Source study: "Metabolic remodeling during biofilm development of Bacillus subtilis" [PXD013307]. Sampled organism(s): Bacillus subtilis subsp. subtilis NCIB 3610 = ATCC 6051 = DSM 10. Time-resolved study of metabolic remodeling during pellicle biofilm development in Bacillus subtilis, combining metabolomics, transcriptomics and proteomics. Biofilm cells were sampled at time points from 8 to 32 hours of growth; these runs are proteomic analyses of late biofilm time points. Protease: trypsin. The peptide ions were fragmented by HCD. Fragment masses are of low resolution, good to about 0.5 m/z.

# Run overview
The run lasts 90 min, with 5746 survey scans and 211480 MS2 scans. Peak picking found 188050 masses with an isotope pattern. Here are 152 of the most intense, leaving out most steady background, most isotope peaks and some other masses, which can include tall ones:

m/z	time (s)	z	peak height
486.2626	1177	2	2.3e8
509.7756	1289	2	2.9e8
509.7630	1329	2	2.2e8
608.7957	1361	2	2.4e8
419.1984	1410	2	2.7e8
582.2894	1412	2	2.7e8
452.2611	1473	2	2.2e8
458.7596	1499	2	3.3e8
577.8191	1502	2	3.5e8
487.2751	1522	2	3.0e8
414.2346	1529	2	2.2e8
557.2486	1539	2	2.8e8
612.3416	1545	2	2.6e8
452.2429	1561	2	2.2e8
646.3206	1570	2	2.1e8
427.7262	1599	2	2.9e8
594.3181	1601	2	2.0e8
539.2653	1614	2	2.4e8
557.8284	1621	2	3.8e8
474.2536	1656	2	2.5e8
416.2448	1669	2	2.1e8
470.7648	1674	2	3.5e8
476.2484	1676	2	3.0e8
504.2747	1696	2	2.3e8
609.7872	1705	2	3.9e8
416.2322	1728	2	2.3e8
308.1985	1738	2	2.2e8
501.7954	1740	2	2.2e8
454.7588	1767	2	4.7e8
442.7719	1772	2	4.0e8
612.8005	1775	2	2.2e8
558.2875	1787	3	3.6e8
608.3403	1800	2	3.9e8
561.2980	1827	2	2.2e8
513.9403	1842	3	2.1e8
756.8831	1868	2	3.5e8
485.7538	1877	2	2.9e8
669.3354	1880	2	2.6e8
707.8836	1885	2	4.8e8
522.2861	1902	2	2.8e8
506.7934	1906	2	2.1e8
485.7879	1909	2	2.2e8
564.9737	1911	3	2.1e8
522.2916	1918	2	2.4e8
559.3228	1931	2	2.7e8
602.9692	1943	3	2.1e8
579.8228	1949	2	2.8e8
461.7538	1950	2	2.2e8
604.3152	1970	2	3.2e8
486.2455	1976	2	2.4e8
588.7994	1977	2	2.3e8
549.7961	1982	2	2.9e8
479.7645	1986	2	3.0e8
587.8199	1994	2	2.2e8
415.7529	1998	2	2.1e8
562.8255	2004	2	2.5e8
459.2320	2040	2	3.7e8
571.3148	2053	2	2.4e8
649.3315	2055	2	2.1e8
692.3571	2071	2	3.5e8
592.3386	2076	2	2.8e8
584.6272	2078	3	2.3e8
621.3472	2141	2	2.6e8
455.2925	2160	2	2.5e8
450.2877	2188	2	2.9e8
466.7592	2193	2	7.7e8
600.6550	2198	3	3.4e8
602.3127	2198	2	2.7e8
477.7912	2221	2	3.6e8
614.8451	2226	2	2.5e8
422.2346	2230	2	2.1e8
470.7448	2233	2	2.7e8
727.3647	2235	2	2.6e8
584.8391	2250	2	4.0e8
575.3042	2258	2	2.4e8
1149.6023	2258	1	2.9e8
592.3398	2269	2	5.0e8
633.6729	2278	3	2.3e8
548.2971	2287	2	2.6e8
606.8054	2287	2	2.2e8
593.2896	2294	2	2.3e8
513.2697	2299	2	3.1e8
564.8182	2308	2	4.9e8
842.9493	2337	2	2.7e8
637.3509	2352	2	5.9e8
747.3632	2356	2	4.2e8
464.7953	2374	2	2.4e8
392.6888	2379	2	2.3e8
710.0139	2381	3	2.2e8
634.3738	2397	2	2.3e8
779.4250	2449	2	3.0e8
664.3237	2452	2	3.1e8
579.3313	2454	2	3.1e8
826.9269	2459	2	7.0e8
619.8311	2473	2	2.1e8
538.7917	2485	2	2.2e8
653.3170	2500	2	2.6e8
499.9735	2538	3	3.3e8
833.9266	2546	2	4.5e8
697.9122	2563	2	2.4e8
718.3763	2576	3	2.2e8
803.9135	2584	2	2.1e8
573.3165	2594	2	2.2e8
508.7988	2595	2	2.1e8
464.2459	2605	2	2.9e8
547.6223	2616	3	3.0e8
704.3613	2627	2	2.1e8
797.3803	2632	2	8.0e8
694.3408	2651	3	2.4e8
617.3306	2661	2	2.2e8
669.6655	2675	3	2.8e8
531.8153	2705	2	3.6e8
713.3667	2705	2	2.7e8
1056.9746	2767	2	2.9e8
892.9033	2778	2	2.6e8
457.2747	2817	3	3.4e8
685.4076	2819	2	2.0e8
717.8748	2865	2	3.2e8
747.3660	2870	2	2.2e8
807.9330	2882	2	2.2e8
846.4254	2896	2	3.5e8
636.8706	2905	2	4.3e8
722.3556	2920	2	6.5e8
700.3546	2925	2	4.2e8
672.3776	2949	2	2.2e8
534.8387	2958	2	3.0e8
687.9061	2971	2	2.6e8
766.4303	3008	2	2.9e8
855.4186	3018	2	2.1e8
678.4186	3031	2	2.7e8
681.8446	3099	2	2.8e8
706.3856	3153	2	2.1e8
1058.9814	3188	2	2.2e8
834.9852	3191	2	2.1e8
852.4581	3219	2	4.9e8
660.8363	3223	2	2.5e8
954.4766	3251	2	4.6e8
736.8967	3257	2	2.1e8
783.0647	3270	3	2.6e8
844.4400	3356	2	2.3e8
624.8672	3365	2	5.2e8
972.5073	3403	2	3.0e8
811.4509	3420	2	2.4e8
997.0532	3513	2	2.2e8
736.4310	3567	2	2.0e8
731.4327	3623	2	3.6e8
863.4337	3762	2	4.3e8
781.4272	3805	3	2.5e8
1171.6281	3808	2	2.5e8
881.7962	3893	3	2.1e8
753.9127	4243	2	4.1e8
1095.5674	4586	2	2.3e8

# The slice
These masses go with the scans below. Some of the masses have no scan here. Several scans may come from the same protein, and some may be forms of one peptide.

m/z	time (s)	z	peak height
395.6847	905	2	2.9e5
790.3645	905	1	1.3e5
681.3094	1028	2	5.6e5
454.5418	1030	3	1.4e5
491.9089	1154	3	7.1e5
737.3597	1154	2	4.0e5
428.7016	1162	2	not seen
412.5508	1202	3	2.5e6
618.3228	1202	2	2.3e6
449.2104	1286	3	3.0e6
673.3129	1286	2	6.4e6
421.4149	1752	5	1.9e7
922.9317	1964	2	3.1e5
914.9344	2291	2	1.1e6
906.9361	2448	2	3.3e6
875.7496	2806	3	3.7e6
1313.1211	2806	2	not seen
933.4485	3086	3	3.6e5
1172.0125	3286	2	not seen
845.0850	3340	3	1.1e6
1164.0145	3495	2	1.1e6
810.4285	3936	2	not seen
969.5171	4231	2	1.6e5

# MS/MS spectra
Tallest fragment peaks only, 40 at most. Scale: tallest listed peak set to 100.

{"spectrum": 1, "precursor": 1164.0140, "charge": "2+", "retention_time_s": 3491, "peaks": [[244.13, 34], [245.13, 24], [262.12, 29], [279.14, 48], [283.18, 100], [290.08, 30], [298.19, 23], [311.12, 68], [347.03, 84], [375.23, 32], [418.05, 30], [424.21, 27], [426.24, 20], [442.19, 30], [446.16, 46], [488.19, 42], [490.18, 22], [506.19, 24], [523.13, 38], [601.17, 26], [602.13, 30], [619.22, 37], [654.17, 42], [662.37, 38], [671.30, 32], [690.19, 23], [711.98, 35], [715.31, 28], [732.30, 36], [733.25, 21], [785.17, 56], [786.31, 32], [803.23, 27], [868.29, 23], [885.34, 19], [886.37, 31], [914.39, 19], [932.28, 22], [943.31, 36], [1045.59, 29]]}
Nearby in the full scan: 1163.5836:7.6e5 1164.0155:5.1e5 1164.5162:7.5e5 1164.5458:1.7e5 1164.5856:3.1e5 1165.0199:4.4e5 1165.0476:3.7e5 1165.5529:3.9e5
Peptide candidates: {"DNGHVMMTGPAETVC[+57.0215]EGVYFL": 0.90}
From: Diaminopimelate epimerase (dapF, O32114)
Interpreted peaks:
* 279.14 = y2
* 442.19 = y3
* 523.13 = b5
* 654.17 = b6
* 785.17 = b7
* 886.37 = b8
* 943.31 = b9
* 671.30 = b13++
* 506.19 = b5-NH3
* 868.29 = b8-H2O
* 424.21 = y3-H2O or b4
* 786.31 = b7 13C

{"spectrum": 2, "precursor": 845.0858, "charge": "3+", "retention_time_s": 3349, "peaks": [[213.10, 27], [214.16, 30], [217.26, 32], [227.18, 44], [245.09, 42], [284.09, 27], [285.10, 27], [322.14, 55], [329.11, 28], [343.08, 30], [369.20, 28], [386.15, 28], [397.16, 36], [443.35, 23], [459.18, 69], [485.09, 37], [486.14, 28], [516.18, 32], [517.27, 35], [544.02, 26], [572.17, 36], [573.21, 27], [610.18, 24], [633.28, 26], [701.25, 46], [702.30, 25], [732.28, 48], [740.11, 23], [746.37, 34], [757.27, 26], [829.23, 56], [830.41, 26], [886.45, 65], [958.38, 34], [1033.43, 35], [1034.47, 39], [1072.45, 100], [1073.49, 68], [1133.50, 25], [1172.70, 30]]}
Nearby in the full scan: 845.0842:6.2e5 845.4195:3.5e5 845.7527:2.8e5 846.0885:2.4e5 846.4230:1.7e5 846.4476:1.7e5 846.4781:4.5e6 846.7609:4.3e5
Peptide candidates: {"FPEGINVEFVETVNEQELHFR": 0.99}
From: Diaminopimelate epimerase (dapF, O32114)
Interpreted peaks:
* 322.14 = y2
* 459.18 = y3
* 572.17 = y4
* 829.23 = y6
* 958.38 = y7
* 1072.45 = y8
* 245.09 = b2
* 757.27 = b7
* 886.45 = b8
* 1033.43 = b9
* 544.02 = y13-H2O+++ or b5
* 701.25 = y5 or y11++
* 830.41 = y6 13C
* 1073.49 = y8 13C

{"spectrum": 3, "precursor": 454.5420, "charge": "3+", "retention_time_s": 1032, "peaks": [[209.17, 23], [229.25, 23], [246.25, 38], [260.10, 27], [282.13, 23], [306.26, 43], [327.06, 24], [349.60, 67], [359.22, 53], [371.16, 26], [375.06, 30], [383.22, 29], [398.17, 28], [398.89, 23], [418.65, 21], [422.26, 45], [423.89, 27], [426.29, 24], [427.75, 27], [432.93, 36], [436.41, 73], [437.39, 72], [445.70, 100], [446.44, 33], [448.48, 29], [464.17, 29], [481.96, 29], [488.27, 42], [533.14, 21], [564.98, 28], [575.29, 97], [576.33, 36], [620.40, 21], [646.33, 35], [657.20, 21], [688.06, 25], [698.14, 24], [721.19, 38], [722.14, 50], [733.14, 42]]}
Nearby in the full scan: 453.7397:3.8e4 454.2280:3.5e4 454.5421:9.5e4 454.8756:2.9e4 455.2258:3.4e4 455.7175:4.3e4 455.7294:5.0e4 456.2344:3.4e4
Peptide candidates: {"HAGESM[+15.9949]SASEIAR": 0.99}
From: ATP-dependent protease subunit ClpQ (clpQ, P39070)
Interpreted peaks:
* 246.25 = y2
* 359.22 = y3
* 488.27 = y4
* 575.29 = y5
* 646.33 = y6
* 209.17 = b2
* 464.17 = b5-H2O
* 448.48 = parent-H2O+++
* 576.33 = y5 13C

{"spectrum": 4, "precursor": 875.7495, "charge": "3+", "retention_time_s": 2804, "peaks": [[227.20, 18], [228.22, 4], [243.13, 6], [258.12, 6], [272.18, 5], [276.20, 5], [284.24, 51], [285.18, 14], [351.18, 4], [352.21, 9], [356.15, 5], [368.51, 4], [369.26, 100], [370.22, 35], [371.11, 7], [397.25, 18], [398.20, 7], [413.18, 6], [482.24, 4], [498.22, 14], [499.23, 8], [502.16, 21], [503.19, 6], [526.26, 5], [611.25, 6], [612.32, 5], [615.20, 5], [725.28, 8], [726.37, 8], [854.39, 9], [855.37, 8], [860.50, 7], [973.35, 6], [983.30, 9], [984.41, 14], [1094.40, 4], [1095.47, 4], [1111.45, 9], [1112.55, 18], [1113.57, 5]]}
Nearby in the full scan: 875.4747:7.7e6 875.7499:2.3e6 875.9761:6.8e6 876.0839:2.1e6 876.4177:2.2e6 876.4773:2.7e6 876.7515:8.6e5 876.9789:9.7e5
Peptide candidates: {"MHGLGNSYIYVNQFEEQLPEEK": 0.90}
From: Diaminopimelate epimerase (dapF, O32114)
Interpreted peaks:
* 276.20 = y2
* 502.16 = y4
* 615.20 = y5
* 860.50 = b8
* 973.35 = b9
* 1111.45 = b19++
* 258.12 = y2-H2O
* 725.28 = y6-H2O
* 854.39 = y7-H2O
* 983.30 = y8-H2O
* 984.41 = y8-NH3
* 503.19 = y4 13C

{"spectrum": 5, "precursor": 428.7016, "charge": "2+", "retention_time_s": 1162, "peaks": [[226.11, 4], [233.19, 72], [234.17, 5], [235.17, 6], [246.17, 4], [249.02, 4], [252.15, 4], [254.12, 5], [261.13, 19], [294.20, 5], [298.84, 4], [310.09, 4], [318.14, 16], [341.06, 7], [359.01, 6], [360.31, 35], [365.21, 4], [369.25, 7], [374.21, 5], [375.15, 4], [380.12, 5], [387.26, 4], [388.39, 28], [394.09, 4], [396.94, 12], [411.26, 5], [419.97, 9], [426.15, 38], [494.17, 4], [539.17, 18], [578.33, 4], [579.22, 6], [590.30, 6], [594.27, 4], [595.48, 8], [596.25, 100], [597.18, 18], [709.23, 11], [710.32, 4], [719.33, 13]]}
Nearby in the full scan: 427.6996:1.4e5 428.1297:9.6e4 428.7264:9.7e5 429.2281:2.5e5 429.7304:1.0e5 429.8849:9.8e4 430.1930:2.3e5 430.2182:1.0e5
Peptide candidates: unknown

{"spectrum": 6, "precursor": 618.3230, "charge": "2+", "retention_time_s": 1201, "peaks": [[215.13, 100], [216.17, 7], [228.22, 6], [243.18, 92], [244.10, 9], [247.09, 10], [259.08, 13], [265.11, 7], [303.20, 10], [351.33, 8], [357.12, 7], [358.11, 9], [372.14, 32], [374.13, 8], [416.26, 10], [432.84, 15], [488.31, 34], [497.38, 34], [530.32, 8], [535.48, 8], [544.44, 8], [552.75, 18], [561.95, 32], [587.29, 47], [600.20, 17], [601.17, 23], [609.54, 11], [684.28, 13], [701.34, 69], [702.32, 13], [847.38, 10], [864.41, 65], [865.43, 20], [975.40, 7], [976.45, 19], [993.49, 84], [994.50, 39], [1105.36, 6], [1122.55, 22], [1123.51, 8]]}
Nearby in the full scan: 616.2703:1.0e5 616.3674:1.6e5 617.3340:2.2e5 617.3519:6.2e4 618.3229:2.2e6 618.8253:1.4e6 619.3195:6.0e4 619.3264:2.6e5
Peptide candidates: {"LEEYNGNLKR": 0.99}
From: ATP-dependent protease subunit ClpQ (clpQ, P39070)
Interpreted peaks:
* 303.20 = y2
* 416.26 = y3
* 530.32 = y4
* 587.29 = y5
* 701.34 = y6
* 351.33 = y6++
* 864.41 = y7
* 432.84 = y7++
* 993.49 = y8
* 497.38 = y8++
* 1122.55 = y9
* 561.95 = y9++
* 243.18 = b2
* 372.14 = b3
* 684.28 = y6-NH3
* 847.38 = y7-NH3
* 975.40 = y8-H2O
* 976.45 = y8-NH3
* 1105.36 = y9-NH3
* 552.75 = y9-H2O++
* 215.13 = a2
* 609.54 = parent-H2O++
* 702.32 = y6 13C
* 865.43 = y7 13C
* 994.50 = y8 13C
* 1123.51 = y9 13C

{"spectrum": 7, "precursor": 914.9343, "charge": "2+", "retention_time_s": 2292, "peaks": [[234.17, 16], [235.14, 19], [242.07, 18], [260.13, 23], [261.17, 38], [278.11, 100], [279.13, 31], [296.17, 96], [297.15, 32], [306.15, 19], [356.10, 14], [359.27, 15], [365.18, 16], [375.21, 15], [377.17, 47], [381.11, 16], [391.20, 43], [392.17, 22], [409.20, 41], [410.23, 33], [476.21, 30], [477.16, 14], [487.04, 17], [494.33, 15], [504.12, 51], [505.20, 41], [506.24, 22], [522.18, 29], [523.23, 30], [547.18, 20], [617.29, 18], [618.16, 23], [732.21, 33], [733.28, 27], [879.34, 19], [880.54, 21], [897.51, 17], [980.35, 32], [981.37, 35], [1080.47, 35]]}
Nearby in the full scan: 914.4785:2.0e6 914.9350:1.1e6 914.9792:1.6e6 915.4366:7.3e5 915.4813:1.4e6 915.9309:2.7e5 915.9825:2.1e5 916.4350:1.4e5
Peptide candidates: {"SAM[+15.9949]SGDGQVTFGQAVVMK": 0.90}
From: ATP-dependent protease subunit ClpQ (clpQ, P39070)
Interpreted peaks:
* 377.17 = y3
* 476.21 = y4
* 879.34 = y8
* 980.35 = y9
* 306.15 = b3
* 260.13 = y2-H2O
* 375.21 = b4-H2O
* 365.18 = a4
* 278.11 = y2 or a3
* 547.18 = y5 or b6-H2O
* 732.21 = y7 or b8-H2O

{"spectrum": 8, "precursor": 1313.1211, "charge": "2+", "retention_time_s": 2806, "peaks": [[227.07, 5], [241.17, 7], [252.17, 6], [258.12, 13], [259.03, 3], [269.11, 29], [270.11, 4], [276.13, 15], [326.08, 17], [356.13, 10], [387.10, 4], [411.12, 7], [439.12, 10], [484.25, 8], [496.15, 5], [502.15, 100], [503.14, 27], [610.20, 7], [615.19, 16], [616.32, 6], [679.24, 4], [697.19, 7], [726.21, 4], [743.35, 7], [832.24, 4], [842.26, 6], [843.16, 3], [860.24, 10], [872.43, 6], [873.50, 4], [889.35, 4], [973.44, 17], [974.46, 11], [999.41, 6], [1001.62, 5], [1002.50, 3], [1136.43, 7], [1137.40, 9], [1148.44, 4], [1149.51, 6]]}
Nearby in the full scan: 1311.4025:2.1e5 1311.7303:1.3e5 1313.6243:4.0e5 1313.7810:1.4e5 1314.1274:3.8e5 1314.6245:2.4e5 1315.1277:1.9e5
The same neutral mass as scan 4, in a different charge state and at about the same time. Shared peaks include scan 4's b8, b9, y2, y4 and y5.
Peptide candidates: {"MHGLGNSYIYVNQFEEQLPEEK": 0.99}
From: Diaminopimelate epimerase (dapF, O32114)
Interpreted peaks:
* 276.13 = y2
* 502.15 = y4
* 615.19 = y5
* 743.35 = y6
* 872.43 = y7
* 1148.44 = y9
* 269.11 = b2
* 326.08 = b3
* 439.12 = b4
* 496.15 = b5
* 610.20 = b6
* 697.19 = b7
* 860.24 = b8
* 973.44 = b9
* 1136.43 = b10
* 258.12 = y2-H2O
* 387.10 = y3-H2O
* 484.25 = y4-H2O
* 726.21 = y6-NH3
* 999.41 = y16-H2O++
* 679.24 = b7-H2O
* 842.26 = b8-H2O
* 241.17 = a2
* 411.12 = a4
* 832.24 = a8
* 503.14 = y4 13C
* 616.32 = y5 13C
* 873.50 = y7 13C
* 974.46 = b9 13C

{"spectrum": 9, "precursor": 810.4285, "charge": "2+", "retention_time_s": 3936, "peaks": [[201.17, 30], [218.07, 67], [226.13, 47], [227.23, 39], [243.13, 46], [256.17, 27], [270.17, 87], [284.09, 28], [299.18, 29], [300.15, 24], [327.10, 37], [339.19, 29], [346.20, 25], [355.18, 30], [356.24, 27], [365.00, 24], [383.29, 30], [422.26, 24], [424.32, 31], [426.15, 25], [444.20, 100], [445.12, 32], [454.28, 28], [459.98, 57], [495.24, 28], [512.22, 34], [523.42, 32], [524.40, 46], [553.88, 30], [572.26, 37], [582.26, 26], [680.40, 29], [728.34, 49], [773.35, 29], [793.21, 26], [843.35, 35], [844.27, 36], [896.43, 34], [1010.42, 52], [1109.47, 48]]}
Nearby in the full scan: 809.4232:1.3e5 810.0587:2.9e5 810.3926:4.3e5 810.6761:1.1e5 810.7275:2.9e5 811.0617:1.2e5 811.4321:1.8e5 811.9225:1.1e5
Peptide candidates: no confident match

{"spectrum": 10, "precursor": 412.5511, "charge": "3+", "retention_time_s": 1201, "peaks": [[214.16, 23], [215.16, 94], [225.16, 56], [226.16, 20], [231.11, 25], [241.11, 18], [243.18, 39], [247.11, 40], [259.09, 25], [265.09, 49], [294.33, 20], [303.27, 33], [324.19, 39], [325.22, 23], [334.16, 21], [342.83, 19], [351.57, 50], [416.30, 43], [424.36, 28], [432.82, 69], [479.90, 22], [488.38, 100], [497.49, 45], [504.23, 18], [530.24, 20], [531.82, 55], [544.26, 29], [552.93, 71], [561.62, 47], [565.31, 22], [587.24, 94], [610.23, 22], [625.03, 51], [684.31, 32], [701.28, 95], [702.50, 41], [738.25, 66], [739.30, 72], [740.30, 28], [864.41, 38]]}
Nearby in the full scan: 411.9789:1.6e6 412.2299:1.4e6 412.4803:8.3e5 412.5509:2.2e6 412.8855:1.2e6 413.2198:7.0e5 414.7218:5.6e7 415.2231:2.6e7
The same neutral mass as scan 6, in a different charge state and at about the same time. Recurring here: that scan's y4, y5, y6, y6++, y7, y7++, y8++ and y9++.
Peptide candidates: {"LEEYNGNLKR": 0.99}
From: ATP-dependent protease subunit ClpQ (clpQ, P39070)
Interpreted peaks:
* 303.27 = y2
* 416.30 = y3
* 530.24 = y4
* 587.24 = y5
* 294.33 = y5++
* 701.28 = y6
* 351.57 = y6++
* 864.41 = y7
* 432.82 = y7++
* 497.49 = y8++
* 561.62 = y9++
* 243.18 = b2
* 215.16 = a2

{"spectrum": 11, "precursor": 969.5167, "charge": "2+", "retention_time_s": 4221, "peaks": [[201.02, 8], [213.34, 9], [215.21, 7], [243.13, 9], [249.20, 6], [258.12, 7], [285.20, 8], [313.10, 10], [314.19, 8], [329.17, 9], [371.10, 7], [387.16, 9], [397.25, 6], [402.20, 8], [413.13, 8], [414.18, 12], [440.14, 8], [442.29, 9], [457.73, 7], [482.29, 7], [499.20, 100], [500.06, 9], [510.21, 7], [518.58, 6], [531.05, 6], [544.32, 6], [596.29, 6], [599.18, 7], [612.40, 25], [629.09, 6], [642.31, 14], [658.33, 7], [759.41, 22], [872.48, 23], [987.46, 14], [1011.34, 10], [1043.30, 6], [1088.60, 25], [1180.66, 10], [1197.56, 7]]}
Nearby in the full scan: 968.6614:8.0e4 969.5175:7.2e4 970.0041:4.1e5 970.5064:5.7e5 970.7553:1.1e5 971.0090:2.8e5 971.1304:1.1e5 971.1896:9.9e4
Peptide candidates: no reliable match

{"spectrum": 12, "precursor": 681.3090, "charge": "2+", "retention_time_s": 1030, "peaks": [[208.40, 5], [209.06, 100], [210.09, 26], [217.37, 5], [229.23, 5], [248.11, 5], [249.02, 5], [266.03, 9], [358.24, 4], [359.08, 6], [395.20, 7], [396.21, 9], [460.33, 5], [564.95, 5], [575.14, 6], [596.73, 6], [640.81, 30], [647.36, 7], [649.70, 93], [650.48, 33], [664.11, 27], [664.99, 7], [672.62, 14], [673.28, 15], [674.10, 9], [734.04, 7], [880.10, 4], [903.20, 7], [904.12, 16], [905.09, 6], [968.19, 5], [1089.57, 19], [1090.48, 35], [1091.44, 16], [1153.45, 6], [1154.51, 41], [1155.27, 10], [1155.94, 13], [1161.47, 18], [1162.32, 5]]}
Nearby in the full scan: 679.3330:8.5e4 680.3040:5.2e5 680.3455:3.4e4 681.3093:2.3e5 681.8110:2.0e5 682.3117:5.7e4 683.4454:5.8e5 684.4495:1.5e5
Same neutral mass as scan 3, in a different charge state and at about the same time. Recurring here: scan 3's b2, y3 and y5.
Peptide candidates: {"HAGESM[+15.9949]SASEIAR": 0.99}
From: ATP-dependent protease subunit ClpQ (clpQ, P39070)
Interpreted peaks:
* 359.08 = y3
* 575.14 = y5
* 1153.45 = y11
* 209.06 = b2
* 266.03 = b3
* 395.20 = b4
* 229.23 = y2-NH3
* 358.24 = y7-H2O++
* 248.11 = b3-H2O
* 249.02 = b3-NH3
* 673.28 = parent-NH3++

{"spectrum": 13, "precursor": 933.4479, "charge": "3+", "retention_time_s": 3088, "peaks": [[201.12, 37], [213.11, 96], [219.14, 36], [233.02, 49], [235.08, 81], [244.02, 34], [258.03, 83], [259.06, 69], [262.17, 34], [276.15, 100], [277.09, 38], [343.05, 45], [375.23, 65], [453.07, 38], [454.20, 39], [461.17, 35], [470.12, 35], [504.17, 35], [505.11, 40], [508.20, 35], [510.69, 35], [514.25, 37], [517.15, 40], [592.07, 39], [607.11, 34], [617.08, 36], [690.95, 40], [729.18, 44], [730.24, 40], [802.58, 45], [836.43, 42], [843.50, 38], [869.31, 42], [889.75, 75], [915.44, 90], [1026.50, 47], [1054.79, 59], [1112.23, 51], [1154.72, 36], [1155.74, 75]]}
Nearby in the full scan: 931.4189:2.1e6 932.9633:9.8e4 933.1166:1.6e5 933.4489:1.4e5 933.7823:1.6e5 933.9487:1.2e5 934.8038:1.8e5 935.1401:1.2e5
Peptide candidates: none found

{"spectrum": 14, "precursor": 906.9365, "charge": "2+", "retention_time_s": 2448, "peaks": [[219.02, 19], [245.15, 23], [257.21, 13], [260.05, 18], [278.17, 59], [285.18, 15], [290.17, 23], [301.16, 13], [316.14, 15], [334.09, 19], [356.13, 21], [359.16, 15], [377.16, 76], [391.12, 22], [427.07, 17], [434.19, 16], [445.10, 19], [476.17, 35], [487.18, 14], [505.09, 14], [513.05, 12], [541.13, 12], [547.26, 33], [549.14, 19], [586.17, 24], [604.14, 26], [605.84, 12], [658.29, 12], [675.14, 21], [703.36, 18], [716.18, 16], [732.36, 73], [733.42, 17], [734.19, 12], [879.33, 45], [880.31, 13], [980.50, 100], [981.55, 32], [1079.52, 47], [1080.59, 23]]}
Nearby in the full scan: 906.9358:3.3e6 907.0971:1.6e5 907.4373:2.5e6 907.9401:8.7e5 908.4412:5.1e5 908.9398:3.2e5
Against scan 7, the neutral mass is about 16.00 Da lighter. Shared peaks include that scan's y3, y4, y8 and y9. Shifted by that mass: scan 7's b3 to 290.17.
Peptide candidates: {"SAMSGDGQVTFGQAVVMK": 0.99}
From: ATP-dependent protease subunit ClpQ (clpQ, P39070)
Interpreted peaks:
* 278.17 = y2
* 377.16 = y3
* 476.17 = y4
* 547.26 = y5
* 732.36 = y7
* 879.33 = y8
* 980.50 = y9
* 1079.52 = y10
* 290.17 = b3
* 434.19 = b5
* 549.14 = b6
* 734.19 = b8
* 260.05 = y2-H2O
* 658.29 = y6-NH3
* 716.18 = b8-H2O
* 359.16 = y3-H2O or b4-H2O
* 733.42 = y7 13C
* 880.31 = y8 13C
* 981.55 = y9 13C
* 1080.59 = y10 13C

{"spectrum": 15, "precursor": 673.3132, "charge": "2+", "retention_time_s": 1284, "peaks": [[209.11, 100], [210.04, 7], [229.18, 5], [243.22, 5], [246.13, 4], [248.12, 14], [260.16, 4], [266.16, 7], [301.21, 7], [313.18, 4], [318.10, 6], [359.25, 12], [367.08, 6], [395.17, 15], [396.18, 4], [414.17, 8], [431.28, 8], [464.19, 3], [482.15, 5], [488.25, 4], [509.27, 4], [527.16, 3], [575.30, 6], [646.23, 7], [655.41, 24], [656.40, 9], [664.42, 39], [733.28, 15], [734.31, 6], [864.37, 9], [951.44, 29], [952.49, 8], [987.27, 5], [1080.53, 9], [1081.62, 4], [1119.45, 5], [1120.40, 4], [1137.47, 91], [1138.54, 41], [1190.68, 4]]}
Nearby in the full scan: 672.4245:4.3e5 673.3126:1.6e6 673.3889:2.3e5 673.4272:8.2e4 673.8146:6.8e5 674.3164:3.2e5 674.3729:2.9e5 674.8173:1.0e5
Relative to scan 12, the neutral mass is about 15.99 Da lighter. Shared peaks include that scan's b2, b3, b4, y3 and y5. Moved by the same mass: scan 12's y11 to 1137.47.
Peptide candidates: {"HAGESMSASEIAR": 0.99}
From: ATP-dependent protease subunit ClpQ (clpQ, P39070)
Interpreted peaks:
* 246.13 = y2
* 359.25 = y3
* 488.25 = y4
* 575.30 = y5
* 646.23 = y6
* 733.28 = y7
* 864.37 = y8
* 951.44 = y9
* 1080.53 = y10
* 1137.47 = y11
* 209.11 = b2
* 266.16 = b3
* 395.17 = b4
* 482.15 = b5
* 987.27 = b10
* 229.18 = y2-NH3
* 1119.45 = y11-H2O
* 1190.68 = y12-H2O
* 248.12 = b3-H2O
* 464.19 = b5-H2O
* 664.42 = parent-H2O++
* 396.18 = b4 13C
* 734.31 = y7 13C
* 952.49 = y9 13C
* 1081.62 = y10 13C
* 1138.54 = y11 13C

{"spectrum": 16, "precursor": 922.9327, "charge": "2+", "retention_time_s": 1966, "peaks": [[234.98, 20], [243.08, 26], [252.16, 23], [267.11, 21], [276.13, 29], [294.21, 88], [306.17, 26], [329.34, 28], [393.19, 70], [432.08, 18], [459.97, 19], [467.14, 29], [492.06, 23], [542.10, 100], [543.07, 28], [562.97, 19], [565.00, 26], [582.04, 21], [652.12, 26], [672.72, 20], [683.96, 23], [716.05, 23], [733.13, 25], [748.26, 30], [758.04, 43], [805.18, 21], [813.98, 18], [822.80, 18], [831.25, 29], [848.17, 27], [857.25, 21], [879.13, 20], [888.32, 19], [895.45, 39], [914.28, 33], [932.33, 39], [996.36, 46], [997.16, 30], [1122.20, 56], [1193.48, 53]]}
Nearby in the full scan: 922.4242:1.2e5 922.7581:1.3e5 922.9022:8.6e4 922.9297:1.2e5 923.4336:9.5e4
Against scan 7, this peptide measures about 16.00 Da heavier. The peaks in common include scan 7's b3. Moved by the same mass: that scan's y4 to 492.06, y8 to 895.45, y9 to 996.36.
Peptide candidates: {"SAM[+15.9949]SGDGQVTFGQAVVM[+15.9949]K": 0.99}
From: ATP-dependent protease subunit ClpQ (clpQ, P39070)
Interpreted peaks:
* 294.21 = y2
* 492.06 = y4
* 748.26 = y7
* 895.45 = y8
* 996.36 = y9
* 306.17 = b3
* 565.00 = b6
* 276.13 = y2-H2O
* 432.08 = b5-H2O
* 733.13 = b8-NH3
* 831.25 = b9-H2O
* 932.33 = b10-H2O
* 393.19 = y3 or b4
* 914.28 = parent-H2O++
* 997.16 = y9 13C

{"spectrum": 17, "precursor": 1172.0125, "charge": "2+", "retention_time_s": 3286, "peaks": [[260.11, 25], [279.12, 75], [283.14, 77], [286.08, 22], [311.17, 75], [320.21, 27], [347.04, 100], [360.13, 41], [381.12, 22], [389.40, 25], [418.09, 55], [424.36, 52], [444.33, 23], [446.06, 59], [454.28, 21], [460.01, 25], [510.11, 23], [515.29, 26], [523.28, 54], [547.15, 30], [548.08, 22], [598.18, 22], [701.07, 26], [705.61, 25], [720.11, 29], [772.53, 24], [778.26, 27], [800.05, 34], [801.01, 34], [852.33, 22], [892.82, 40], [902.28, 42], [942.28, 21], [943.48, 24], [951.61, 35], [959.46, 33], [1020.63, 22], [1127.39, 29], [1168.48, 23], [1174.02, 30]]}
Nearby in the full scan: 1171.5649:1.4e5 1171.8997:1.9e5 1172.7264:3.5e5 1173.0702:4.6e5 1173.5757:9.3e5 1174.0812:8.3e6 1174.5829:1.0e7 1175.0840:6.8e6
Peptide candidates: {"DNGHVM[+15.9949]MTGPAETVC[+57.0215]EGVYFL": 0.45, "DNGHVMM[+15.9949]TGPAETVC[+57.0215]EGVYFL": 0.45}
Too few site-determining ions to place the modification firmly.
From: Diaminopimelate epimerase (dapF, O32114)
Interpreted peaks under the best match:
* 279.12 = y2
* 598.18 = y5
* 801.01 = b7
* 902.28 = b8
* 959.46 = b9
* 1127.39 = b11
* 951.61 = b18++
* 942.28 = b9-NH3
* 424.36 = b4 or y3-H2O
* 523.28 = b5 or y4-H2O

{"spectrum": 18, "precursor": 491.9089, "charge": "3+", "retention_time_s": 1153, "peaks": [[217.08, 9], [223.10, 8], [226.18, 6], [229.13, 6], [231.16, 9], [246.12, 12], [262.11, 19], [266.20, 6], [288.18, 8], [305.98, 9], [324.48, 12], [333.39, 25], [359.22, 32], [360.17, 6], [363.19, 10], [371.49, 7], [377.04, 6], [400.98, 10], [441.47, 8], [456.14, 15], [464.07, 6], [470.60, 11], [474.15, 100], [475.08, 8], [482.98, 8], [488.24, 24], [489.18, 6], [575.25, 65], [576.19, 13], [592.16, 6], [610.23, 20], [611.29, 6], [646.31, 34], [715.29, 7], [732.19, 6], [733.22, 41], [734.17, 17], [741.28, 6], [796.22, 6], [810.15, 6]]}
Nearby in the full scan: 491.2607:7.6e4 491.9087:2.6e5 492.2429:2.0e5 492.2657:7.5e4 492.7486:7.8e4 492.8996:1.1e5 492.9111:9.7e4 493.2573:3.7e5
Relative to scan 15, this peptide measures about 128.09 Da heavier. Recurring here: scan 15's y2, y3, y4, y5, y6 and y7. Shifted by that mass: scan 15's b5 to 610.23 (b6 here).
Peptide candidates: {"KHAGESMSASEIAR": 0.99}
From: ATP-dependent protease subunit ClpQ (clpQ, P39070)
Interpreted peaks:
* 246.12 = y2
* 359.22 = y3
* 488.24 = y4
* 575.25 = y5
* 288.18 = y5++
* 646.31 = y6
* 733.22 = y7
* 266.20 = b2
* 262.11 = b5++
* 610.23 = b6
* 741.28 = b7
* 229.13 = y2-NH3
* 592.16 = b6-H2O
* 360.17 = y3 13C
* 489.18 = y4 13C
* 576.19 = y5 13C
* 611.29 = b6 13C
* 734.17 = y7 13C

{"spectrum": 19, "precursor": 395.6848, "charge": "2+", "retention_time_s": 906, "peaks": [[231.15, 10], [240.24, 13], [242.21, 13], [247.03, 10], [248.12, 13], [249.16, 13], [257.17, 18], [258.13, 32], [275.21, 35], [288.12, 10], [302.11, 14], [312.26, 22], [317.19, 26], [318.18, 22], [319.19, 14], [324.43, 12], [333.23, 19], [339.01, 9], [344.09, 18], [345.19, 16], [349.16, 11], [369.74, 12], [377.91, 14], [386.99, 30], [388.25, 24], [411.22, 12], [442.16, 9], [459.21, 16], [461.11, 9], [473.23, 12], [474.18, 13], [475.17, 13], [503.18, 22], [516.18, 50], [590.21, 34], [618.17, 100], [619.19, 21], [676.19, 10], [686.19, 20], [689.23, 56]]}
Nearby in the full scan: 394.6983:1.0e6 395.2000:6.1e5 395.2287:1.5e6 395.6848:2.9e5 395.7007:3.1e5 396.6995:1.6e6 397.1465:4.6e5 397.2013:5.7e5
Peptide candidates: {"NC[+57.0215]GNGLR": 0.90}
From: Diaminopimelate epimerase (dapF, O32114)
Interpreted peaks:
* 288.12 = y2
* 345.19 = y3
* 459.21 = y4
* 516.18 = y5
* 676.19 = y6
* 275.21 = b2
* 503.18 = b5
* 247.03 = a2
* 386.99 = parent-H2O++

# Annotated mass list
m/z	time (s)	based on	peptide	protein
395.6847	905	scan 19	NC[+57.0215]GNGLR	dapF
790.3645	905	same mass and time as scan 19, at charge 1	NC[+57.0215]GNGLR	dapF
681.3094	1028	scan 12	HAGESM[+15.9949]SASEIAR	clpQ
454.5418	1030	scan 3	HAGESM[+15.9949]SASEIAR	clpQ
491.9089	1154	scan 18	KHAGESMSASEIAR	clpQ
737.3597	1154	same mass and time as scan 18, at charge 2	KHAGESMSASEIAR	clpQ
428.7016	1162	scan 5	not assigned	-
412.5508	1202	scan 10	LEEYNGNLKR	clpQ
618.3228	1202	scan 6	LEEYNGNLKR	clpQ
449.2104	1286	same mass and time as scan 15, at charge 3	HAGESMSASEIAR	clpQ
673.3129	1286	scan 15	HAGESMSASEIAR	clpQ
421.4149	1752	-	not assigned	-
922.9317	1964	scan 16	SAM[+15.9949]SGDGQVTFGQAVVM[+15.9949]K	clpQ
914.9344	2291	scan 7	SAM[+15.9949]SGDGQVTFGQAVVMK	clpQ
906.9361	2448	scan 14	SAMSGDGQVTFGQAVVMK	clpQ
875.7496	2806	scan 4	MHGLGNSYIYVNQFEEQLPEEK	dapF
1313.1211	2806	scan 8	MHGLGNSYIYVNQFEEQLPEEK	dapF
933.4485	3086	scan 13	not assigned	-
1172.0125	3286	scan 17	DNGHVM[+15.9949]MTGPAETVC[+57.0215]EGVYFL (site uncertain)	dapF
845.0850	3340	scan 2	FPEGINVEFVETVNEQELHFR	dapF
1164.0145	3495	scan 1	DNGHVMMTGPAETVC[+57.0215]EGVYFL	dapF
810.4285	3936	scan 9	not assigned	-
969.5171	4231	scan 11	not assigned	-

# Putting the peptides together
- Scans 1, 2, 4, 8, 17 and 19: 4 peptides of Diaminopimelate epimerase (dapF, O32114). These scans cover residues 9-30, 75-81, 194-214 and 264-284 of its 284 residues.
- Scans 3, 6, 7, 10, 12, 14, 15, 16 and 18: 4 peptides of ATP-dependent protease subunit ClpQ (clpQ, P39070). These scans cover residues 18-35, 71-80 and 145-158 of its 181 residues.